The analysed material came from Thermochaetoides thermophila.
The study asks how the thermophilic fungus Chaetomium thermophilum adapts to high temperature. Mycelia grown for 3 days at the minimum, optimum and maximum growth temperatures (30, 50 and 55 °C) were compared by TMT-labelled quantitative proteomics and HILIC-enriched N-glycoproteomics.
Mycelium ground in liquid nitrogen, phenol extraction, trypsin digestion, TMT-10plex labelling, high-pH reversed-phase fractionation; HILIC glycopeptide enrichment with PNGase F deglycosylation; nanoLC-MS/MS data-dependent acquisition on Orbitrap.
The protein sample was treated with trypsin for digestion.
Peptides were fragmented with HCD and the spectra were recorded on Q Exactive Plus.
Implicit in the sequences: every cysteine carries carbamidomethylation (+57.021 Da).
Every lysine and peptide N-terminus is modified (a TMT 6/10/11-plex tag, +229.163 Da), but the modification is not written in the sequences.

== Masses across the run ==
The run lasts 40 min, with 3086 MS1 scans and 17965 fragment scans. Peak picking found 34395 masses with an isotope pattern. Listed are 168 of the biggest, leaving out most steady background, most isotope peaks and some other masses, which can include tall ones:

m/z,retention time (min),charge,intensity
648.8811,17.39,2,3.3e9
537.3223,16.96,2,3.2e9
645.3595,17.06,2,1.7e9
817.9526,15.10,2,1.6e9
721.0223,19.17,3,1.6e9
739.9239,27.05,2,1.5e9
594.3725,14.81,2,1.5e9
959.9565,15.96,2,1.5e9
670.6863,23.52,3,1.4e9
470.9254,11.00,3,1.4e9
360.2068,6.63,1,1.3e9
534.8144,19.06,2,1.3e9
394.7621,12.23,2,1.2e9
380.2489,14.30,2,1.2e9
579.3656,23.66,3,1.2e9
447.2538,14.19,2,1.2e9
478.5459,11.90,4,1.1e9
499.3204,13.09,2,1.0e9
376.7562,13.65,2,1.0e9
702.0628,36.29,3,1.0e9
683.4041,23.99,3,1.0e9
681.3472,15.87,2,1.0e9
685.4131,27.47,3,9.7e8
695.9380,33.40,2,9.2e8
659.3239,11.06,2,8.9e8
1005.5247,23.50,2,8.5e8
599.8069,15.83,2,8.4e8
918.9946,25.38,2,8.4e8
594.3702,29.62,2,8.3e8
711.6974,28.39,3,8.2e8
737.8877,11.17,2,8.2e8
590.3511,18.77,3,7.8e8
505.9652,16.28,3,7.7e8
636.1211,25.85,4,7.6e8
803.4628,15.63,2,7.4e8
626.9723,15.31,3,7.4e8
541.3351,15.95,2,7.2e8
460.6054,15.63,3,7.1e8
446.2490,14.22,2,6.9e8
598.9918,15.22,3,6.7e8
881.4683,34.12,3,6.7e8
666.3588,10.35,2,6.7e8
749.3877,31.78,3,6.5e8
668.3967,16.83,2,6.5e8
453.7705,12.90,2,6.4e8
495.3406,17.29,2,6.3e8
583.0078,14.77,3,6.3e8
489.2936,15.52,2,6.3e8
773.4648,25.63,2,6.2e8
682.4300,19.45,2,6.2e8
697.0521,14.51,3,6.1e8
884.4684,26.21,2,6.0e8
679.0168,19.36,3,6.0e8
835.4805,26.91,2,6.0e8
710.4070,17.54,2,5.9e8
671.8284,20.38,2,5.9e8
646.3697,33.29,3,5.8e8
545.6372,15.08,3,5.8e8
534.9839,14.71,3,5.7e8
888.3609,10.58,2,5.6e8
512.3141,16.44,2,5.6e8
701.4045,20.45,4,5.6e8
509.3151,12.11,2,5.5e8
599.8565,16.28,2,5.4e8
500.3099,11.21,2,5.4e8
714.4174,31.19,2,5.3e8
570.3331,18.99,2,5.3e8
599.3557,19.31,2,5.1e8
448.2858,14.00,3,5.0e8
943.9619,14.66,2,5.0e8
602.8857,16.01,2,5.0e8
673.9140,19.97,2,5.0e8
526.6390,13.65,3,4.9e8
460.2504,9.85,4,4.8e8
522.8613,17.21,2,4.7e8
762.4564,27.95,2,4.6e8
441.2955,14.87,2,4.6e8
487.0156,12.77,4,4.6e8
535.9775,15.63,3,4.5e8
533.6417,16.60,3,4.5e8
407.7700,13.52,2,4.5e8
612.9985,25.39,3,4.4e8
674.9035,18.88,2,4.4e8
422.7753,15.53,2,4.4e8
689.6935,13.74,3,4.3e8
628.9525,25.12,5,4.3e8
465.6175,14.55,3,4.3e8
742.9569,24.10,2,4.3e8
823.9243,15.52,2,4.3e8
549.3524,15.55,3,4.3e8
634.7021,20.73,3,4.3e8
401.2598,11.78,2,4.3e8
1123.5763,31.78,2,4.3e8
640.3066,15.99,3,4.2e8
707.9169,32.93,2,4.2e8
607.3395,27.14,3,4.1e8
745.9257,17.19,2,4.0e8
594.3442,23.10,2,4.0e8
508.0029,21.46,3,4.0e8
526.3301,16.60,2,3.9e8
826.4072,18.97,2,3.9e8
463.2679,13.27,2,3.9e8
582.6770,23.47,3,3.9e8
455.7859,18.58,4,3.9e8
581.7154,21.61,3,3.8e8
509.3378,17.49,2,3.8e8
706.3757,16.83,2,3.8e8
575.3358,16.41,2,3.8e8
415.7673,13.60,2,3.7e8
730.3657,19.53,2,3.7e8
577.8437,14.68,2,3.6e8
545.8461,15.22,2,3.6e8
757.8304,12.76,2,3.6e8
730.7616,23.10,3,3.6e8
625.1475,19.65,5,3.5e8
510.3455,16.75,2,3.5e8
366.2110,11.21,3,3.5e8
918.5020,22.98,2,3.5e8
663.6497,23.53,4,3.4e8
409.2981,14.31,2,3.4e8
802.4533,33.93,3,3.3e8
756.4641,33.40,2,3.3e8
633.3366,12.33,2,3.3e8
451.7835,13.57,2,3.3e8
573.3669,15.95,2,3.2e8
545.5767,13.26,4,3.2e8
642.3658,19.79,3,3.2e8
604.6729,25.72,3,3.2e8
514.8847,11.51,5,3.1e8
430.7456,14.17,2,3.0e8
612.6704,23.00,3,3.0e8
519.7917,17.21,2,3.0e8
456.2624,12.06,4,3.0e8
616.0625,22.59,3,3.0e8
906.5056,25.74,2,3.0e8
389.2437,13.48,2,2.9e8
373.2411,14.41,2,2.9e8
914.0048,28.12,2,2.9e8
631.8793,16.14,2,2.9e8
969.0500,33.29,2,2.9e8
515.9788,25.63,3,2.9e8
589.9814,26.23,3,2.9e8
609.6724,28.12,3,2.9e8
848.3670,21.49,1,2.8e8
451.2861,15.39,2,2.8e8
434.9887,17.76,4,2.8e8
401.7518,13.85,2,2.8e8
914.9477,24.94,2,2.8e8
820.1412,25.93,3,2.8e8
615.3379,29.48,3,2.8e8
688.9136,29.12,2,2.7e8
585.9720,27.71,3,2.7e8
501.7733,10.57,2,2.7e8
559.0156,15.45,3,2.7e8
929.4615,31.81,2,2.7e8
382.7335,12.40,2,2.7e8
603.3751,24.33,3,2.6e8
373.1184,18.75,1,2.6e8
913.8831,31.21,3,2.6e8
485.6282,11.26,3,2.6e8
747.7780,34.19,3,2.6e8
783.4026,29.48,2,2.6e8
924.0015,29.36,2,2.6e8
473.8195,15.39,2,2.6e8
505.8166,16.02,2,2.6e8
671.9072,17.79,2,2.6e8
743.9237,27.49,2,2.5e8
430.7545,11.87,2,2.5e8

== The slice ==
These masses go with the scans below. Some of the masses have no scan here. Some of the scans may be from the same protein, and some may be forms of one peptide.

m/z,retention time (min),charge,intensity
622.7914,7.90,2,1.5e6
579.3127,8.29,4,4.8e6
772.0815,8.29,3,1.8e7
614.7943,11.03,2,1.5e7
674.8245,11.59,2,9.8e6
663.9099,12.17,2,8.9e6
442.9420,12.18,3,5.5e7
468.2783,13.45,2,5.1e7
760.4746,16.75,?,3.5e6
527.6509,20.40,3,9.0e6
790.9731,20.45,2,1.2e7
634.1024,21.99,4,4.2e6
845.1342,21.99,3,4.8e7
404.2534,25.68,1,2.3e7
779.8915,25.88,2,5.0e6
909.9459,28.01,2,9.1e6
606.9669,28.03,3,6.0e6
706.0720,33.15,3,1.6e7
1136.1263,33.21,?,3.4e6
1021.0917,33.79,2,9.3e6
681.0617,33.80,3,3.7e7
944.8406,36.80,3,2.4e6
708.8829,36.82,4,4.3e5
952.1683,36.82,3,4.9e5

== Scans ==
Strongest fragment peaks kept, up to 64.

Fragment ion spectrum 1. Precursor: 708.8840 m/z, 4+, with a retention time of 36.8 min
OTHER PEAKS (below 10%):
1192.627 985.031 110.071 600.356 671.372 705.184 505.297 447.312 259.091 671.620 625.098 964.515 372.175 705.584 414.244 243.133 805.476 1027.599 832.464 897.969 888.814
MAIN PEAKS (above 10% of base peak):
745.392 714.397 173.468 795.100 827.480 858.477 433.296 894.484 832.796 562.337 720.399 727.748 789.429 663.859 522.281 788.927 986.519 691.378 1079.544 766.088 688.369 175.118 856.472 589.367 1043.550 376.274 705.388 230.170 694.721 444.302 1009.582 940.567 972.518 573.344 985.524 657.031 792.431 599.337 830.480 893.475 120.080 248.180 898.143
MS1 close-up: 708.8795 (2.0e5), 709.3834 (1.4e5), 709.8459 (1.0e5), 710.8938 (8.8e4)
Plausible peptides:
#1 LGEANILSLEEELIDATTEEGK 99%
Protein: Hsp90 chaperone protein kinase-targeting subunit (CTHT_0026190, G0S6B8, Chaetomium thermophilum)
Fragment assignments: tag ion (230.170), internal LEE (372.175), y1 (376.274), y2 (433.296), y3 (562.337), b4 (600.356), y4 (691.378), b5 (714.397), y5 (792.431), b6 (827.480), y6 (893.475), b7 (940.567), y7 (964.515), b8-18 (1009.582), b8 (1027.599), y8 (1079.544), y9 (1192.627)

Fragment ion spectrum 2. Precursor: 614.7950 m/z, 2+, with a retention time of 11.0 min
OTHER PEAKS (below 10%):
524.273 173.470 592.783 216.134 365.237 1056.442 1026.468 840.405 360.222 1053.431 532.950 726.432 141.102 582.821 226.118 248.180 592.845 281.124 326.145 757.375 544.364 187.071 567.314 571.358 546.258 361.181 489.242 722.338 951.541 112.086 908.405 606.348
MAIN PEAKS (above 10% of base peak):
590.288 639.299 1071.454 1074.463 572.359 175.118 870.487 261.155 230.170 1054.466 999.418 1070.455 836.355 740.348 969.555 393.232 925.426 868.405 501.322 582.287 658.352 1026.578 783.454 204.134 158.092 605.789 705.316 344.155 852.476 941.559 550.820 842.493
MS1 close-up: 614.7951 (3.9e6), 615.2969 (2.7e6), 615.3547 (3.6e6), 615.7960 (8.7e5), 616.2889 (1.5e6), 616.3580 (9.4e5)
Plausible peptides:
#1 YMDTQGER 99%
Protein: Negative regulator of the PHO system (CTHT_0026030, G0S6A2, Chaetomium thermophilum)
Fragment assignments: imm(R-17) (112.086), y1-17 (158.092), y1 (175.118), tag ion (230.170), y3-17 (344.155), y3 (361.181), a1 (365.237), b1 (393.232), y4 (489.242), b2 (524.273), y5 (590.288), prec-18^2 (605.789), b3 (639.299), y6 (705.316), b4-18 (722.338), b4 (740.348), y7 (836.355), a5 (840.405), b5 (868.405), b6-17 (908.405), b6 (925.426), a7 (1026.468), b7 (1054.466)

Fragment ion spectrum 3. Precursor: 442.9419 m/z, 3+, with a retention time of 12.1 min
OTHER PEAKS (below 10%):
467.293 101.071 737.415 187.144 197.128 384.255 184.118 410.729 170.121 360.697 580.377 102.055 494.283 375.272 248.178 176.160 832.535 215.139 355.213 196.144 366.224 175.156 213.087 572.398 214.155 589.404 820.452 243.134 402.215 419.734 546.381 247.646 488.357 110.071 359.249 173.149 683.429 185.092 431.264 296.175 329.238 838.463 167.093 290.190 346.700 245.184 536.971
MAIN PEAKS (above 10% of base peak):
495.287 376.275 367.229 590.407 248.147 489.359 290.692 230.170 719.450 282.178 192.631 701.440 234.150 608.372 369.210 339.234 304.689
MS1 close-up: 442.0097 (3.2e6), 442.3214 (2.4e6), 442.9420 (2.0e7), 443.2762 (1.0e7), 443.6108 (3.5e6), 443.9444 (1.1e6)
Plausible peptides:
#1 HQIETLK 99%
Protein: Hsp90 chaperone protein kinase-targeting subunit (CTHT_0026190, G0S6B8, Chaetomium thermophilum)
Fragment assignments: imm(Q) (101.071), imm(E) (102.055), imm(H) (110.071), b1^2 (184.118), internal TL-28 (187.144), internal TL-18 (197.128), internal TL (215.139), tag ion (230.170), internal IE (243.134), y2^2 (245.184), b2^2 (248.147), b3-17^2 (296.175), b3^2 (304.689), a1 (339.234), y1-17 (359.249), b4-17^2 (360.697), b1 (367.229), b4^2 (369.210), y1 (376.275), b5-18^2 (410.729), b5^2 (419.734), a2 (467.293), y2 (489.359), b2 (495.287), y3-18 (572.398), a3 (580.377), y3 (590.407), b3 (608.372), y4-18 (701.440), y4 (719.450), b4 (737.415), b5-18 (820.452), y5 (832.535), b5 (838.463)

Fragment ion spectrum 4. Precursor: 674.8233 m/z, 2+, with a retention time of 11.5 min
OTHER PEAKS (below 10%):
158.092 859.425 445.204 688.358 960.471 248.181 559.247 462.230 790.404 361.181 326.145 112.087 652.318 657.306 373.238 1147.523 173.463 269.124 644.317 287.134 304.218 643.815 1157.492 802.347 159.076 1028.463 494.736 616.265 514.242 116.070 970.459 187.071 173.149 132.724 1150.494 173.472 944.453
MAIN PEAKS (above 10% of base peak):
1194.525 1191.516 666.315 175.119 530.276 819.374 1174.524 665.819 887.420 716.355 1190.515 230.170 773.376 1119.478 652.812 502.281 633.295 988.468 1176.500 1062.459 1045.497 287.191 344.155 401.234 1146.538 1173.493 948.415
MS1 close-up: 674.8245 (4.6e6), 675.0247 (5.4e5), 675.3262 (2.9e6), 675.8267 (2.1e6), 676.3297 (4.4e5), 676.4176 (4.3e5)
Plausible peptides:
#1 GNEWGNTGER 99%
Protein: ER membrane protein complex subunit 7 beta-sandwich domain-containing protein (CTHT_0008590, G0S035, Chaetomium thermophilum)
Fragment assignments: imm(R-17) (112.087), y1-17 (158.092), internal TG (159.076), y1 (175.119), internal GE (187.071), tag ion (230.170), y2-17 (287.134), b1 (287.191), y3-17 (344.155), y3 (361.181), a2 (373.238), b2 (401.234), y4-17 (445.204), y4 (462.230), a3 (502.281), b3 (530.276), y5-17 (559.247), y6-17 (616.265), y6 (633.295), prec-18^2 (665.819), prec-17^2 (666.315), a4 (688.358), b4 (716.355), b5 (773.376), y7-17 (802.347), y7 (819.374), a6 (859.425), b6 (887.420), y8 (948.415), a7 (960.471), b7-18 (970.459), b7 (988.468), b8-17 (1028.463), b8 (1045.497), y9 (1062.459), a9 (1146.538), b9 (1174.524)

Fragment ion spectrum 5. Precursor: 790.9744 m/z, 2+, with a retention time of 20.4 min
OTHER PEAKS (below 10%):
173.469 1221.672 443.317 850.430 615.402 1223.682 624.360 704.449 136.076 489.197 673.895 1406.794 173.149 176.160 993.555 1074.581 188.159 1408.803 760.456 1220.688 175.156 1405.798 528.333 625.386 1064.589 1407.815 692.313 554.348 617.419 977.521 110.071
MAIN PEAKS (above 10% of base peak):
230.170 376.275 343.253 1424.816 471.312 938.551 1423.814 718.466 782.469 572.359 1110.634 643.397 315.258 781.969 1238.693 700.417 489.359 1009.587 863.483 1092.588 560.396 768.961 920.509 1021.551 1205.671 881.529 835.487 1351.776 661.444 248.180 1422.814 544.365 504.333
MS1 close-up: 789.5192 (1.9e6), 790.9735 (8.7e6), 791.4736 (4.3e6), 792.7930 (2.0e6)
Plausible peptides:
#1 LQTAGYGTALK 99%
Protein: Endoplasmic oxidoreductin-1 (CTHT_0058530, G0SCV7, Chaetomium thermophilum)
Fragment assignments: imm(Y) (136.076), tag ion (230.170), a1 (315.258), b1 (343.253), y1 (376.275), a2 (443.317), b2 (471.312), y2 (489.359), a3 (544.365), b3-18 (554.348), y3 (560.396), b3 (572.359), a4 (615.402), b4-18 (625.386), b4 (643.397), y4 (661.444), b5 (700.417), y5 (718.466), prec-18^2 (781.969), prec-18^2 13C (782.469), a6 (835.487), b6 (863.483), y6 (881.529), b7 (920.509), y7 (938.551), a8 (993.555), y8 (1009.587), b8 (1021.551), a9 (1064.589), b9-18 (1074.581), b9 (1092.588), y9 (1110.634), b10 (1205.671), y10-18 (1220.688), y10-17 (1221.672), y10 (1238.693)

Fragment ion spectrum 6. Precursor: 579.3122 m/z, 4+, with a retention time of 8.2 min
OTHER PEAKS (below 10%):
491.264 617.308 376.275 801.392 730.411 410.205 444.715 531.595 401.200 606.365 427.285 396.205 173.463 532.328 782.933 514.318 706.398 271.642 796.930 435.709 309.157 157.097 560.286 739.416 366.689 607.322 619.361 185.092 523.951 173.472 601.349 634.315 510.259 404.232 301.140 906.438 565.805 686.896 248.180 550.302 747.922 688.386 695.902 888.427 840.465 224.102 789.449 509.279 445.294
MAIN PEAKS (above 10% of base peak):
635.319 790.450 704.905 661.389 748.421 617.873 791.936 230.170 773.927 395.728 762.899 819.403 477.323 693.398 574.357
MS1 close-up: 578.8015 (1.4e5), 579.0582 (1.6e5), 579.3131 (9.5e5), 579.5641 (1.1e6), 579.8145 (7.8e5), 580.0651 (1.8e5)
Plausible peptides:
#1 SSSSGPSSSSSKPSETK 99%
Protein: Hsp90 chaperone protein kinase-targeting subunit (CTHT_0026190, G0S6B8, Chaetomium thermophilum)
Fragment assignments: internal PS-28 (157.097), internal PS (185.092), tag ion (230.170), y1 (376.275), y5^2 (395.728), b2 (404.232), internal SK-18 (427.285), internal SK (445.294), y2 (477.323), b3 (491.264), internal SSK-18 (514.318), internal SSK (532.328), b4-18 (560.286), y6^2 (574.357), y3 (606.365), a5 (607.322), b5-18 (617.308), y7^2 (617.873), internal SSSK (619.361), b5 (635.319), y8^2 (661.389), y4 (693.398), y9-18^2 (695.902), y9^2 (704.905), y10-18^2 (739.416), y10^2 (748.421), b12^2 (762.899), y11-18^2 (782.933), y5 (790.450), y11^2 (791.936), b7-18 (801.392), b7 (819.403), y12^2 (840.465), b8-18 (888.427), b8 (906.438)

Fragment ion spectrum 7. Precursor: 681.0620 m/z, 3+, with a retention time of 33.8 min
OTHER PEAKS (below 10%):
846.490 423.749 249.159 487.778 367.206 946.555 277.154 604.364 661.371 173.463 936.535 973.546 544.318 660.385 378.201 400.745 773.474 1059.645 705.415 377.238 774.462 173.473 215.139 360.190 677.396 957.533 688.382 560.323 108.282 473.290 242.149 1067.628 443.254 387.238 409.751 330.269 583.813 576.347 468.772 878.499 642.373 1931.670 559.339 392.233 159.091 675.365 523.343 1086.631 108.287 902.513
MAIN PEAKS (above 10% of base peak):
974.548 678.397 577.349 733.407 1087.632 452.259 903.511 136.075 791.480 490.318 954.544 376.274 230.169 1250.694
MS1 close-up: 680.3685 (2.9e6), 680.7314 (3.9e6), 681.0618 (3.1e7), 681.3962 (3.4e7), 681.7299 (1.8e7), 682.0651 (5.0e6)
Plausible peptides:
#1 FINELGAIYLTSNK 99%
Protein: Catechol 1,2-dioxygenase-like protein (CTHT_0043420, G0S8U2, Chaetomium thermophilum)
Fragment assignments: imm(Y) (136.075), internal LT (215.139), tag ion (230.169), internal LGA (242.149), internal IY-28 (249.159), internal IY (277.154), internal YLT-18 (360.190), y1 (376.274), b1 (377.238), internal YLT (378.201), y5-18^2 (387.238), y6-18^2 (468.772), y2-17 (473.290), b2 (490.318), y3-18 (559.339), y3-17 (560.323), y3 (577.349), b3 (604.364), y4-18 (660.385), y4-17 (661.371), y4 (678.397), a4 (705.415), b4 (733.407), y5-18 (773.474), y5 (791.480), b5 (846.490), b6 (903.511), y6-18 (936.535), a7 (946.555), y6 (954.544), b7 (974.548), y7 (1067.628), b8 (1087.632), b9 (1250.694)

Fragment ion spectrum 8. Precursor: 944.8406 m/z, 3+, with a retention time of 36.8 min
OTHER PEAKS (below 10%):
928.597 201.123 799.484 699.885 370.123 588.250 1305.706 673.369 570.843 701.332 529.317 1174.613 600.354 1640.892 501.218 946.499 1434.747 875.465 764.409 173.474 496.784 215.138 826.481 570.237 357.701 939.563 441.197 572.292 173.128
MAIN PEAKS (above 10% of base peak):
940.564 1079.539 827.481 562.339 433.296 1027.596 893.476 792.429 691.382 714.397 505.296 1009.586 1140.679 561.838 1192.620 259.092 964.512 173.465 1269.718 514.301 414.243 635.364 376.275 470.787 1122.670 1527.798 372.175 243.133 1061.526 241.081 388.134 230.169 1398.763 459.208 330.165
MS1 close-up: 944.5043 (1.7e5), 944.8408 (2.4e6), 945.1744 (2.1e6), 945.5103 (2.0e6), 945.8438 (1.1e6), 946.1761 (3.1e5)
Same neutral mass as scan 1, at another charge and at about the same time. Shared peaks include scan 1's y2, y3, y4, y5, y6, y7, y8 and y9.
Plausible peptides:
#1 LGEANILSLEEELIDATTEEGK 99%
Protein: Hsp90 chaperone protein kinase-targeting subunit (CTHT_0026190, G0S6B8, Chaetomium thermophilum)
Fragment assignments: internal LS-28 (173.128), internal LS (201.123), internal LE-28 (215.138), tag ion (230.169), internal EE-18 (241.081), internal LE (243.133), internal EE (259.092), internal SLE (330.165), internal EEE-18 (370.123), internal LEE (372.175), y1 (376.275), internal EEE (388.134), y2 (433.296), internal SLEE (459.208), internal LEEE (501.218), b3 (529.317), y3 (562.339), b4 (600.354), y4-18 (673.369), y4 (691.382), b5 (714.397), y5 (792.429), a6 (799.484), b6 (827.481), y6-18 (875.465), y6 (893.476), b7 (940.564), y7-18 (946.499), y7 (964.512), b8-18 (1009.586), b8 (1027.596), y8-18 (1061.526), y8 (1079.539), b9-18 (1122.670), b9 (1140.679), y9-18 (1174.613), y9 (1192.620), b10 (1269.718), y10 (1305.706), b11 (1398.763), y11 (1434.747), b12 (1527.798), b13 (1640.892)

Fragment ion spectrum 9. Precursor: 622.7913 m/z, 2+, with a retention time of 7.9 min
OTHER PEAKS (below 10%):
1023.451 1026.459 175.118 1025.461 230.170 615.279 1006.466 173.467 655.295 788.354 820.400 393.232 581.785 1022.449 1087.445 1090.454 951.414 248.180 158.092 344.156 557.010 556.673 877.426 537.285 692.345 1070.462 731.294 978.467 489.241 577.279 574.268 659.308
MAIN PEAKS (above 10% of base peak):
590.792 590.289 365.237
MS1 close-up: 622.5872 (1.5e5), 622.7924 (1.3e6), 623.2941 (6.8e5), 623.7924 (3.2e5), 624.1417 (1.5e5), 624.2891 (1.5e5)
Relative to scan 2, this peptide measures about 15.99 Da heavier. Shared peaks include that scan's b1, y1, y4 and y5. Moved by the same mass: that scan's b3 to 655.295, b7 to 1070.462.
Plausible peptides:
#1 YM[Oxidation]DTQGER 99%
Protein: Negative regulator of the PHO system (CTHT_0026030, G0S6A2, Chaetomium thermophilum)
Fragment assignments: y1-17 (158.092), y1 (175.118), tag ion (230.170), y3-17 (344.156), a1 (365.237), b1 (393.232), y4 (489.241), y5 (590.289), prec-64^2 (590.792), b3 (655.295), b4-64 (692.345), y7-64 (788.354), b5-64 (820.400), b6-64 (877.426), b7-64 (1006.466), b7 (1070.462)

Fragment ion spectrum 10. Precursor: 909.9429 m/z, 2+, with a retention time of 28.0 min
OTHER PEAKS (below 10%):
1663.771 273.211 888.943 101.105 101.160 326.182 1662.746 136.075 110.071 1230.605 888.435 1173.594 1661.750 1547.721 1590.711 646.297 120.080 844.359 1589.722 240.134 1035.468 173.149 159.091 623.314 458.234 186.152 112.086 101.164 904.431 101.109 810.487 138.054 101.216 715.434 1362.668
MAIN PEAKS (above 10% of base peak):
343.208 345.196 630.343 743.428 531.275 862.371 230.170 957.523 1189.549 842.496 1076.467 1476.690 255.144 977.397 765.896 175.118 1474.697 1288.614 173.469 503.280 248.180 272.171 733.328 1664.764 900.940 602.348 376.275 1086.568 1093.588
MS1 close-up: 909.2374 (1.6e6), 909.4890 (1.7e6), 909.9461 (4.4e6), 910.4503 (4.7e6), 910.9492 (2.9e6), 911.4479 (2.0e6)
Plausible peptides:
#1 DWVLVDESGMDAPR 99%
Protein: Pyridoxamine 5'-phosphate oxidase-like protein (CTHT_0001150, G0RYZ8, Chaetomium thermophilum)
Fragment assignments: imm(R-17) (112.086), imm(W) (159.091), y1 (175.118), tag ion (230.170), y2-17 (255.144), y2 (272.171), y3-17 (326.182), y3 (343.208), b1 (345.196), y4 (458.234), a2 (503.280), b2 (531.275), a3 (602.348), b3 (630.343), y6 (646.297), a4 (715.434), y7 (733.328), b4 (743.428), b5 (842.496), y8-18 (844.359), y8 (862.371), prec-18^2 (900.940), b6 (957.523), y9 (977.397), y10 (1076.467), b7 (1086.568), b8 (1173.594), y11 (1189.549), y12 (1288.614), y13 (1474.697), b11 (1476.690), b12 (1547.721)

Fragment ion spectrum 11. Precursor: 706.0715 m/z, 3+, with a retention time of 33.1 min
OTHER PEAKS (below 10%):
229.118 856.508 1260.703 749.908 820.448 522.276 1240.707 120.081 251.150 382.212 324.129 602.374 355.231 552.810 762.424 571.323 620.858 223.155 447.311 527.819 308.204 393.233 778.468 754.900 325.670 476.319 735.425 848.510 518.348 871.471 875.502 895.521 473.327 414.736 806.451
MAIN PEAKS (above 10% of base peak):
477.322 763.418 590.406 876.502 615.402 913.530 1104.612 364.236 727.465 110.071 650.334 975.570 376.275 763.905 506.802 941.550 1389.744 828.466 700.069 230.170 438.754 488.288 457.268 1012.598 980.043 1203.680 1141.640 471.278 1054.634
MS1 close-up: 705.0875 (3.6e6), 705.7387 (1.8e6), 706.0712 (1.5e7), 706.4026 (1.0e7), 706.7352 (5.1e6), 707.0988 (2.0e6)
Plausible peptides:
#1 YEQLIVEVGEHLTK 99%
Protein: Hsp90 chaperone protein kinase-targeting subunit (CTHT_0026190, G0S6B8, Chaetomium thermophilum)
Fragment assignments: imm(H) (110.071), internal HL-28 (223.155), internal VE (229.118), tag ion (230.170), internal HL (251.150), internal GEH (324.129), y4-18^2 (355.231), y4^2 (364.236), y1 (376.275), b1 (393.233), y6^2 (457.268), y2 (477.322), y7^2 (506.802), b2 (522.276), y8^2 (571.323), y3 (590.406), y9^2 (620.858), b3 (650.334), prec-18^3 (700.069), y4 (727.465), a4 (735.425), b11-18^2 (754.900), b4 (763.418), b11^2 (763.905), b12^2 (820.448), a5 (848.510), y5 (856.508), b5 (876.502), y6-18 (895.521), y6 (913.530), b6 (975.570), y7 (1012.598), b7 (1104.612), y8 (1141.640), b8 (1203.680), y9 (1240.707), b9 (1260.703), b10 (1389.744)

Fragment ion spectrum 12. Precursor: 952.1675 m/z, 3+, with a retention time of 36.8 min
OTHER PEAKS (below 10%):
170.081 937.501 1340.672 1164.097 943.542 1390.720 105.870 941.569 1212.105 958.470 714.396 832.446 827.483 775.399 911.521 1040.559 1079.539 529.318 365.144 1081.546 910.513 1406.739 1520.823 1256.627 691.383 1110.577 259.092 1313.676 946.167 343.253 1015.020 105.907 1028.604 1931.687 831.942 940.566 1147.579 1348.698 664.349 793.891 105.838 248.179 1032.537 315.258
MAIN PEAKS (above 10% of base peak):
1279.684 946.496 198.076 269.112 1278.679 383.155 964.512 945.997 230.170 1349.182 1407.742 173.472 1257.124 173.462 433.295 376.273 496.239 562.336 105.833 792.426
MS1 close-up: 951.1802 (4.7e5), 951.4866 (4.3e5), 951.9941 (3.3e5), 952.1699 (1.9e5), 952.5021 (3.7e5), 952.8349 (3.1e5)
Relative to scan 1, this peptide measures about 21.97 Da heavier. The peaks in common include that scan's b7, y1, y2, y3, y4, y5, y7 and y8.
Plausible peptides:
#1 LGEANILSLEEELIDATTEEGK with a sodium ion in place of a proton (+21.982 Da); the site is not settled 90%
Protein: Hsp90 chaperone protein kinase-targeting subunit (CTHT_0026190, G0S6B8, Chaetomium thermophilum)
Fragment assignments: tag ion (230.170), a1 (315.258), b1 (343.253), y1 (376.273), y2 (433.295), b3 (529.318), y3 (562.336), y4 (691.383), b5 (714.396), y5-17 (775.399), y5 (792.426), b6 (827.483), b7 (940.566), prec-18^3 (946.167), prec-17^3 (946.496), y7 (964.512), y8 (1079.539), y21^2 (1256.627), y21^2 13C (1257.124)

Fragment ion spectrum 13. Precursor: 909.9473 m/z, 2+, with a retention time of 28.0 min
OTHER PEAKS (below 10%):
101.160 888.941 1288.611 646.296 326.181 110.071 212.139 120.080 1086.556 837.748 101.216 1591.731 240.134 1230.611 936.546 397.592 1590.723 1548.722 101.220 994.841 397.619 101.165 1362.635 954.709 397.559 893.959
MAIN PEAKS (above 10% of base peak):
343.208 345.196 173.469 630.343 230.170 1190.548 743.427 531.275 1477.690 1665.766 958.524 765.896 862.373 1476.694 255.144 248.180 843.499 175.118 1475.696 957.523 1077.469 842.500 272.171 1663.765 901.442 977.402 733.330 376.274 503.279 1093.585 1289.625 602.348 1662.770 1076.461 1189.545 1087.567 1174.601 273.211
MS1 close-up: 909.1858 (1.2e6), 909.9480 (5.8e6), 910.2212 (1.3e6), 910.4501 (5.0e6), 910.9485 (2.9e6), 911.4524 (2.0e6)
The same precursor as scan 10 and at about the same time. Shared peaks include scan 10's y3, y6, y7, y8, y9, y10, y11 and y12.
Plausible peptides:
#1 DWVLVDESGMDAPR 99%
Protein: Pyridoxamine 5'-phosphate oxidase-like protein (CTHT_0001150, G0RYZ8, Chaetomium thermophilum)
Fragment assignments: y1 (175.118), tag ion (230.170), y2-17 (255.144), y2 (272.171), y3-17 (326.181), y3 (343.208), b1 (345.196), a2 (503.279), b2 (531.275), a3 (602.348), b3 (630.343), y6 (646.296), y7 (733.330), b4 (743.427), b5 (842.500), y8 (862.373), prec-17^2 (901.442), b6 (957.523), y9 (977.402), y10 (1076.461), b7 (1086.556), y11 (1189.545), b9 (1230.611), y12 (1288.611), b11 (1476.694), b11 13C (1477.690)

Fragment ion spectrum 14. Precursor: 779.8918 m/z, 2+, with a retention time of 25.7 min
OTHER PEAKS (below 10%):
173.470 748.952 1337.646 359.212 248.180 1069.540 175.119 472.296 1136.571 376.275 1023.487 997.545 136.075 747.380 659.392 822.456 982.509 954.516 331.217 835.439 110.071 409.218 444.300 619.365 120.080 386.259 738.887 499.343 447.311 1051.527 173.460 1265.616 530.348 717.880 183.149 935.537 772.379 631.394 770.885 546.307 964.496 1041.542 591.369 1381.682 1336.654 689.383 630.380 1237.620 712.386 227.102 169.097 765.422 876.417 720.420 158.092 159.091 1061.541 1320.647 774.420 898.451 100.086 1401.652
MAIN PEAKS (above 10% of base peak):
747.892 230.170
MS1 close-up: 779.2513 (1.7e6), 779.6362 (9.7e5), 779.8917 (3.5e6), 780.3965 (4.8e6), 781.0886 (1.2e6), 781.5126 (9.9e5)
Plausible peptides:
#1 EIFESFSPAM[Oxidation]R 99%
Protein: Hsp90 chaperone protein kinase-targeting subunit (CTHT_0026190, G0S6B8, Chaetomium thermophilum)
Fragment assignments: imm(F) (120.080), y1-17 (158.092), y1 (175.119), tag ion (230.170), a1 (331.217), b1 (359.212), a2 (444.300), b2 (472.296), a3 (591.369), b3 (619.365), y7-64 (747.380), prec-64^2 (747.892), prec-18^2 (770.885), b5 (835.439), y8-64 (876.417), a6 (954.516), b6-18 (964.496), b6 (982.509), y9-64 (1023.487), a7 (1041.542), b7-18 (1051.527), b7 (1069.540), y10-64 (1136.571), b9 (1237.620)

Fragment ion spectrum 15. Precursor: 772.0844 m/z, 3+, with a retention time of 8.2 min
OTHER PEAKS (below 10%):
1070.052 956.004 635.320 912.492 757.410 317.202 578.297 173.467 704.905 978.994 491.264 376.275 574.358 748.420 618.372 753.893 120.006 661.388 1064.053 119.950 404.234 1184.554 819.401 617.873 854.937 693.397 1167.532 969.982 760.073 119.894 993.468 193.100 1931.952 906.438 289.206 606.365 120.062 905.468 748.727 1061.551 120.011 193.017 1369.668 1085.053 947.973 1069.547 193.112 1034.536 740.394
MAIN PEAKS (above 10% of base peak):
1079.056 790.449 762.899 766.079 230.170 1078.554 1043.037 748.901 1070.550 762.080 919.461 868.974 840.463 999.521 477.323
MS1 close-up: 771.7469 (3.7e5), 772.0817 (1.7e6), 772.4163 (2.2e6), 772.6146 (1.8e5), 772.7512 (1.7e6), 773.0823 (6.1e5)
The same neutral mass as scan 6, at another charge and at about the same time. Recurring here: that scan's y4, y5, y6^2, y7^2, y8^2, y9^2, y10^2 and y12^2.
Plausible peptides:
#1 SSSSGPSSSSSKPSETK 99%
Protein: Hsp90 chaperone protein kinase-targeting subunit (CTHT_0026190, G0S6B8, Chaetomium thermophilum)
Fragment assignments: tag ion (230.170), a1 (289.206), b1 (317.202), y1 (376.275), b2 (404.234), y2 (477.323), b3 (491.264), y6^2 (574.358), b4 (578.297), y3 (606.365), y7^2 (617.873), y7^2 13C (618.372), b5 (635.320), y8^2 (661.388), y4 (693.397), y9^2 (704.905), y10^2 (748.420), b12-18^2 (753.893), b12^2 (762.899), prec-18^3 (766.079), y5 (790.449), b7 (819.401), y12^2 (840.463), b14^2 (854.937), y13^2 (868.974), b8 (906.438), y14^2 (912.492), b15^2 (919.461), y15^2 (956.004), b16^2 (969.982), b9 (993.468), y16^2 (999.521), b11 (1167.532)

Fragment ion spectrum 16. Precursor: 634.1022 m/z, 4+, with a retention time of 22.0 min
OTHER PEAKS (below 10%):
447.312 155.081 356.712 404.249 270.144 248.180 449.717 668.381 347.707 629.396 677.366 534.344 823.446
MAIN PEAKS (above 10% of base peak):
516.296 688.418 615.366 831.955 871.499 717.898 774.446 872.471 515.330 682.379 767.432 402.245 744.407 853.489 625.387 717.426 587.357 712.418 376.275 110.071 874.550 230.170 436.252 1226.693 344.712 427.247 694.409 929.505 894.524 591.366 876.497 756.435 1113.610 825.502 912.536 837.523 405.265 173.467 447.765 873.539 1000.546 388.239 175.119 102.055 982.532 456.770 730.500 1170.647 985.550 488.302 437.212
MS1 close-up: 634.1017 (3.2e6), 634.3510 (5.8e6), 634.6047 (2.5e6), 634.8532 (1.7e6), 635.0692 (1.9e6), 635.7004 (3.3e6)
Plausible peptides:
#1 TGQVEQIQLHAVEPGTTINIR 99%
Protein: Hsp90 chaperone protein kinase-targeting subunit (CTHT_0026190, G0S6B8, Chaetomium thermophilum)
Fragment assignments: imm(E) (102.055), imm(H) (110.071), internal PG (155.081), y1 (175.119), tag ion (230.170), b2 (388.239), y3 (402.245), y8-18^2 (427.247), y8^2 (436.252), internal HAVE (437.212), a3 (488.302), y4 (515.330), b3 (516.296), b4 (615.366), b10^2 (682.379), y6 (717.426), b11^2 (717.898), b5 (744.407), y7-18 (756.435), b12^2 (767.432), y7 (774.446), b13-17^2 (823.446), b13^2 (831.955), y8-18 (853.489), y8 (871.499), b6 (872.471), y9-18 (982.532), b7 (985.550), y9 (1000.546), b8 (1113.610), y11 (1170.647), b9 (1226.693)

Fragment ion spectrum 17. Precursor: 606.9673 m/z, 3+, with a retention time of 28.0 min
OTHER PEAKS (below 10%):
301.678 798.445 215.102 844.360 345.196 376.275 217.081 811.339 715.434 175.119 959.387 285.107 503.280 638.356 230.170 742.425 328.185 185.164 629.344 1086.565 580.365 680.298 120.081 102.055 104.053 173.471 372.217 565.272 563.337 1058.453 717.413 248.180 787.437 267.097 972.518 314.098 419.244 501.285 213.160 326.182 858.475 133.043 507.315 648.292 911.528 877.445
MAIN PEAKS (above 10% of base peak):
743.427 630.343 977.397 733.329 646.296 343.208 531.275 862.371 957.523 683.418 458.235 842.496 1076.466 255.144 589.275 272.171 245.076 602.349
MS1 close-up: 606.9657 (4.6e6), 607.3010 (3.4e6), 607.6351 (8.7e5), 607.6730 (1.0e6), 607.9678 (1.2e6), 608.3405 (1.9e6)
The same neutral mass as scan 13, in a different charge state and at about the same time. The peaks in common include that scan's y1, y2, y3, y6, y7, y8, y9 and y10.
Plausible peptides:
#1 DWVLVDESGMDAPR 99%
Protein: Pyridoxamine 5'-phosphate oxidase-like protein (CTHT_0001150, G0RYZ8, Chaetomium thermophilum)
Fragment assignments: imm(E) (102.055), imm(M) (104.053), y1 (175.119), internal VL-28 (185.164), internal VL (213.160), internal VD (215.102), internal ES (217.081), tag ion (230.170), internal DE (245.076), y2-17 (255.144), y2 (272.171), y3-17 (326.182), internal LVD (328.185), y3 (343.208), b1 (345.196), y4 (458.235), a2 (503.280), b2 (531.275), y5 (589.275), a3 (602.349), b3 (630.343), y6 (646.296), a4 (715.434), y7 (733.329), b4 (743.427), b5 (842.496), y8-18 (844.360), y8 (862.371), b6 (957.523), y9-18 (959.387), y9 (977.397), y10-18 (1058.453), y10 (1076.466), b7 (1086.565)

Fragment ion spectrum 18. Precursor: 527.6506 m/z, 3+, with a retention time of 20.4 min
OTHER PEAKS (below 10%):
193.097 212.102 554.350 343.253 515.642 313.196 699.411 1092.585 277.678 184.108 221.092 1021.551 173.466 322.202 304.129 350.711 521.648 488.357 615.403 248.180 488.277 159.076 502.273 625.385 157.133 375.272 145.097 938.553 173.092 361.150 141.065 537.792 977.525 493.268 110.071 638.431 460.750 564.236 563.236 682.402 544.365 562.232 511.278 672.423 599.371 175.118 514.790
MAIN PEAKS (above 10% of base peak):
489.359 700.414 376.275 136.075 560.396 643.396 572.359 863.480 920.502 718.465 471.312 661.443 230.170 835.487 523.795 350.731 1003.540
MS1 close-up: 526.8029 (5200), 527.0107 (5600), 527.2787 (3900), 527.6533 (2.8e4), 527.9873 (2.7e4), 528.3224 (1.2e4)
The same neutral mass as scan 5, in a different charge state and at about the same time. The peaks in common include scan 5's b8, b9, y1, y2, y3, y4, y5 and y7.
Plausible peptides:
#1 LQTAGYGTALK 99%
Protein: Endoplasmic oxidoreductin-1 (CTHT_0058530, G0SCV7, Chaetomium thermophilum)
Fragment assignments: imm(Y) (136.075), internal GT-18 (141.065), internal TA-28 (145.097), internal GT (159.076), internal TA (173.092), internal GY-28 (193.097), internal GY (221.092), tag ion (230.170), b1 (343.253), y5-18^2 (350.731), y1 (376.275), b2 (471.312), y2 (489.359), prec-18^3 (521.648), a3 (544.365), b3-18 (554.350), y3 (560.396), b3 (572.359), a4 (615.403), b4-18 (625.385), b4 (643.396), y4 (661.443), a5 (672.423), b5-18 (682.402), b5 (700.414), y5 (718.465), a6 (835.487), b6 (863.480), b7 (920.502), y7 (938.553), b8-18 (1003.540), b8 (1021.551), b9 (1092.585)

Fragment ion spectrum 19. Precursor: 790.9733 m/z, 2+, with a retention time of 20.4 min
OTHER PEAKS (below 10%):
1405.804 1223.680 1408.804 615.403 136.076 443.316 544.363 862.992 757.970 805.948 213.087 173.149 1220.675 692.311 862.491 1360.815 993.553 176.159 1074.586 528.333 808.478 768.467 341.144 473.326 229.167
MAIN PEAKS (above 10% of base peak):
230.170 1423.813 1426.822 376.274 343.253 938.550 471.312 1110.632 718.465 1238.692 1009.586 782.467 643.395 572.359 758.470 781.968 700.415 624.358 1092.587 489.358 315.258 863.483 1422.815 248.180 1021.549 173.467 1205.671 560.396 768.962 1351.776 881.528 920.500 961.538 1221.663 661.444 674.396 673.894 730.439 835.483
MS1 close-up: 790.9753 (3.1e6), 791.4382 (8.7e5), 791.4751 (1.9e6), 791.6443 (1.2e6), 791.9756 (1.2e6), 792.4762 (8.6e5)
Same neutral mass as scan 18, at another charge and at about the same time. Recurring here: scan 18's b8, b9, y1, y2, y3, y4, y5 and y7.
Plausible peptides:
#1 LQTAGYGTALK 99%
Protein: Endoplasmic oxidoreductin-1 (CTHT_0058530, G0SCV7, Chaetomium thermophilum)
Fragment assignments: imm(Y) (136.076), tag ion (230.170), a1 (315.258), b1 (343.253), y1 (376.274), a2 (443.316), b2 (471.312), y2 (489.358), a3 (544.363), y3 (560.396), b3 (572.359), a4 (615.403), b4 (643.395), y4 (661.444), b5 (700.415), y5 (718.465), prec-18^2 (781.968), prec-17^2 (782.467), a6 (835.483), b6 (863.483), y6 (881.528), b7 (920.500), y7 (938.550), a8 (993.553), y8 (1009.586), b8 (1021.549), b9 (1092.587), y9 (1110.632), b10 (1205.671), y10-18 (1220.675), y10-17 (1221.663), y10 (1238.692)

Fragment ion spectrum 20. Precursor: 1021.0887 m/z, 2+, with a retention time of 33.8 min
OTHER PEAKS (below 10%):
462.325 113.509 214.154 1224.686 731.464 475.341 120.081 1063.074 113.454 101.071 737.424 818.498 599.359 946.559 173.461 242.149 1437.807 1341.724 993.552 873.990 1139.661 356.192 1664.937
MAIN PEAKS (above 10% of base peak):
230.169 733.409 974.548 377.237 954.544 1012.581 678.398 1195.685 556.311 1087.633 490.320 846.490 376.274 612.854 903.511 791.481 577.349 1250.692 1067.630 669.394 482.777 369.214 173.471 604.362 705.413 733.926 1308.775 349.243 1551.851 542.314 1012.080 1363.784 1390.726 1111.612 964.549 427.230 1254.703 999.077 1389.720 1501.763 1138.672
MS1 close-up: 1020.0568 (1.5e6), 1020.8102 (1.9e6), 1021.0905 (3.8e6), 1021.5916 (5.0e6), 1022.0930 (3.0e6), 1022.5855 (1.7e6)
The same neutral mass as scan 7, at another charge and at about the same time. Recurring here: scan 7's b8, b9, y1, y3, y4, y5, y6 and y7.
Plausible peptides:
#1 FINELGAIYLTSNK 99%
Protein: Catechol 1,2-dioxygenase-like protein (CTHT_0043420, G0S8U2, Chaetomium thermophilum)
Fragment assignments: imm(F) (120.081), tag ion (230.169), internal LGA (242.149), a1 (349.243), y1 (376.274), b1 (377.237), a2 (462.325), b2 (490.320), y3 (577.349), b3 (604.362), y4 (678.398), a4 (705.413), b4 (733.409), y5 (791.481), a5 (818.498), b5 (846.490), b6 (903.511), a7 (946.559), y6 (954.544), b7 (974.548), prec-18^2 (1012.080), prec-17^2 (1012.581), y7 (1067.630), b8 (1087.633), y8 (1138.672), y9 (1195.685), b9 (1250.692), y10 (1308.775), b10 (1363.784), y11 (1437.807), b12 (1551.851), y13 (1664.937)

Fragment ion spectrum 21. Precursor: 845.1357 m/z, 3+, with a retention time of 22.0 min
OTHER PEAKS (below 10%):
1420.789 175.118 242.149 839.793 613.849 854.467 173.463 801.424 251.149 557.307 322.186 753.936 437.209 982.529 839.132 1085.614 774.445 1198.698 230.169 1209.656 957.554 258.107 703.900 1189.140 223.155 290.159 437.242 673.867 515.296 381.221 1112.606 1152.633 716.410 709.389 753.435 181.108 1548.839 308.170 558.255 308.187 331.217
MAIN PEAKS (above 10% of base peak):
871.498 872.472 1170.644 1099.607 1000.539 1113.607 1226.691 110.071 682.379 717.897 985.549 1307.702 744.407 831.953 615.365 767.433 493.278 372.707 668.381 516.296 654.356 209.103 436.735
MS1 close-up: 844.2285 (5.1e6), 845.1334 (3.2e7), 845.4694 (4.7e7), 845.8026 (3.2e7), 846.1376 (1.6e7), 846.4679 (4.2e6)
Same neutral mass as scan 16, in a different charge state and at about the same time. Recurring here: that scan's b11^2, b12^2, b13^2, y1, y7, y8, y9 and y11.
Plausible peptides:
#1 TGQVEQIQLHAVEPGTTINIR 99%
Protein: Hsp90 chaperone protein kinase-targeting subunit (CTHT_0026190, G0S6B8, Chaetomium thermophilum)
Fragment assignments: imm(H) (110.071), y1 (175.118), internal HA-28 (181.108), internal HA (209.103), internal LH-28 (223.155), tag ion (230.169), internal QI (242.149), internal LH (251.149), internal EQ (258.107), internal HAV (308.170), internal LHA (322.186), b1 (331.217), b3 (516.296), b4 (615.365), y12^2 (654.356), b10-17^2 (673.867), b10^2 (682.379), b11-17^2 (709.389), a5 (716.410), b11^2 (717.897), b5 (744.407), b12^2 (767.433), y7 (774.445), b13^2 (831.953), prec-18^3 (839.132), y8 (871.498), b6 (872.472), a7 (957.554), y9-18 (982.529), b7 (985.549), y9 (1000.539), a8 (1085.614), y10 (1099.607), b8 (1113.607), y11-18 (1152.633), y11 (1170.644), a9 (1198.698), b9-17 (1209.656), b9 (1226.691), y12 (1307.702), y13 (1420.789), y14 (1548.839)

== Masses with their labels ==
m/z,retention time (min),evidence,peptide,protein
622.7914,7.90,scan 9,YM[Oxidation]DTQGER,Negative regulator of the PHO system (G0S6A2)
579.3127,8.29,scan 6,SSSSGPSSSSSKPSETK,Hsp90 chaperone protein kinase-targeting subunit (G0S6B8)
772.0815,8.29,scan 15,SSSSGPSSSSSKPSETK,Hsp90 chaperone protein kinase-targeting subunit (G0S6B8)
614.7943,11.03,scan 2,YMDTQGER,Negative regulator of the PHO system (G0S6A2)
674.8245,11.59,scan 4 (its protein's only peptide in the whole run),GNEWGNTGER,ER membrane protein complex subunit 7 beta-sandwich domain-containing protein (G0S035) (rests on one peptide)
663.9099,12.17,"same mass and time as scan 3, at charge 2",HQIETLK,Hsp90 chaperone protein kinase-targeting subunit (G0S6B8)
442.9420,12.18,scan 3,HQIETLK,Hsp90 chaperone protein kinase-targeting subunit (G0S6B8)
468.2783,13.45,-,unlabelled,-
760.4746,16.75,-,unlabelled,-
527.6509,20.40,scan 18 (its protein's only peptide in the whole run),LQTAGYGTALK,Endoplasmic oxidoreductin-1 (G0SCV7) (rests on one peptide)
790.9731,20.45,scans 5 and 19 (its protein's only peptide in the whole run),LQTAGYGTALK,Endoplasmic oxidoreductin-1 (G0SCV7) (rests on one peptide)
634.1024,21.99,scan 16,TGQVEQIQLHAVEPGTTINIR,Hsp90 chaperone protein kinase-targeting subunit (G0S6B8)
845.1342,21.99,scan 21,TGQVEQIQLHAVEPGTTINIR,Hsp90 chaperone protein kinase-targeting subunit (G0S6B8)
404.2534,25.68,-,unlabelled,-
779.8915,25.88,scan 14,EIFESFSPAM[Oxidation]R,Hsp90 chaperone protein kinase-targeting subunit (G0S6B8)
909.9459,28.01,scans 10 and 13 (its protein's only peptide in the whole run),DWVLVDESGMDAPR,Pyridoxamine 5'-phosphate oxidase-like protein (G0RYZ8) (rests on one peptide)
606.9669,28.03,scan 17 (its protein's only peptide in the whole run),DWVLVDESGMDAPR,Pyridoxamine 5'-phosphate oxidase-like protein (G0RYZ8) (rests on one peptide)
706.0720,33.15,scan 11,YEQLIVEVGEHLTK,Hsp90 chaperone protein kinase-targeting subunit (G0S6B8)
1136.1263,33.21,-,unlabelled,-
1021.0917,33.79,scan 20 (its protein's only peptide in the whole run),FINELGAIYLTSNK,"Catechol 1,2-dioxygenase-like protein (G0S8U2) (rests on one peptide)"
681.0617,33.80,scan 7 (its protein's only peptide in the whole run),FINELGAIYLTSNK,"Catechol 1,2-dioxygenase-like protein (G0S8U2) (rests on one peptide)"
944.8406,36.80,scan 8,LGEANILSLEEELIDATTEEGK,Hsp90 chaperone protein kinase-targeting subunit (G0S6B8)
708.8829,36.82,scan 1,LGEANILSLEEELIDATTEEGK,Hsp90 chaperone protein kinase-targeting subunit (G0S6B8)
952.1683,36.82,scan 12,"LGEANILSLEEELIDATTEEGK and a sodium ion in place of a proton (+21.982 Da), position not fixed by the fragments",Hsp90 chaperone protein kinase-targeting subunit (G0S6B8)

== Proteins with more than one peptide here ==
- Scans 1, 3, 6, 8, 11, 12, 14, 15, 16 and 21: 6 peptides of Hsp90 chaperone protein kinase-targeting subunit (CTHT_0026190, G0S6B8, Chaetomium thermophilum). These scans cover residues 47-53, 150-163, 205-221, 372-392, 408-418 and 448-469 of its 503 residues.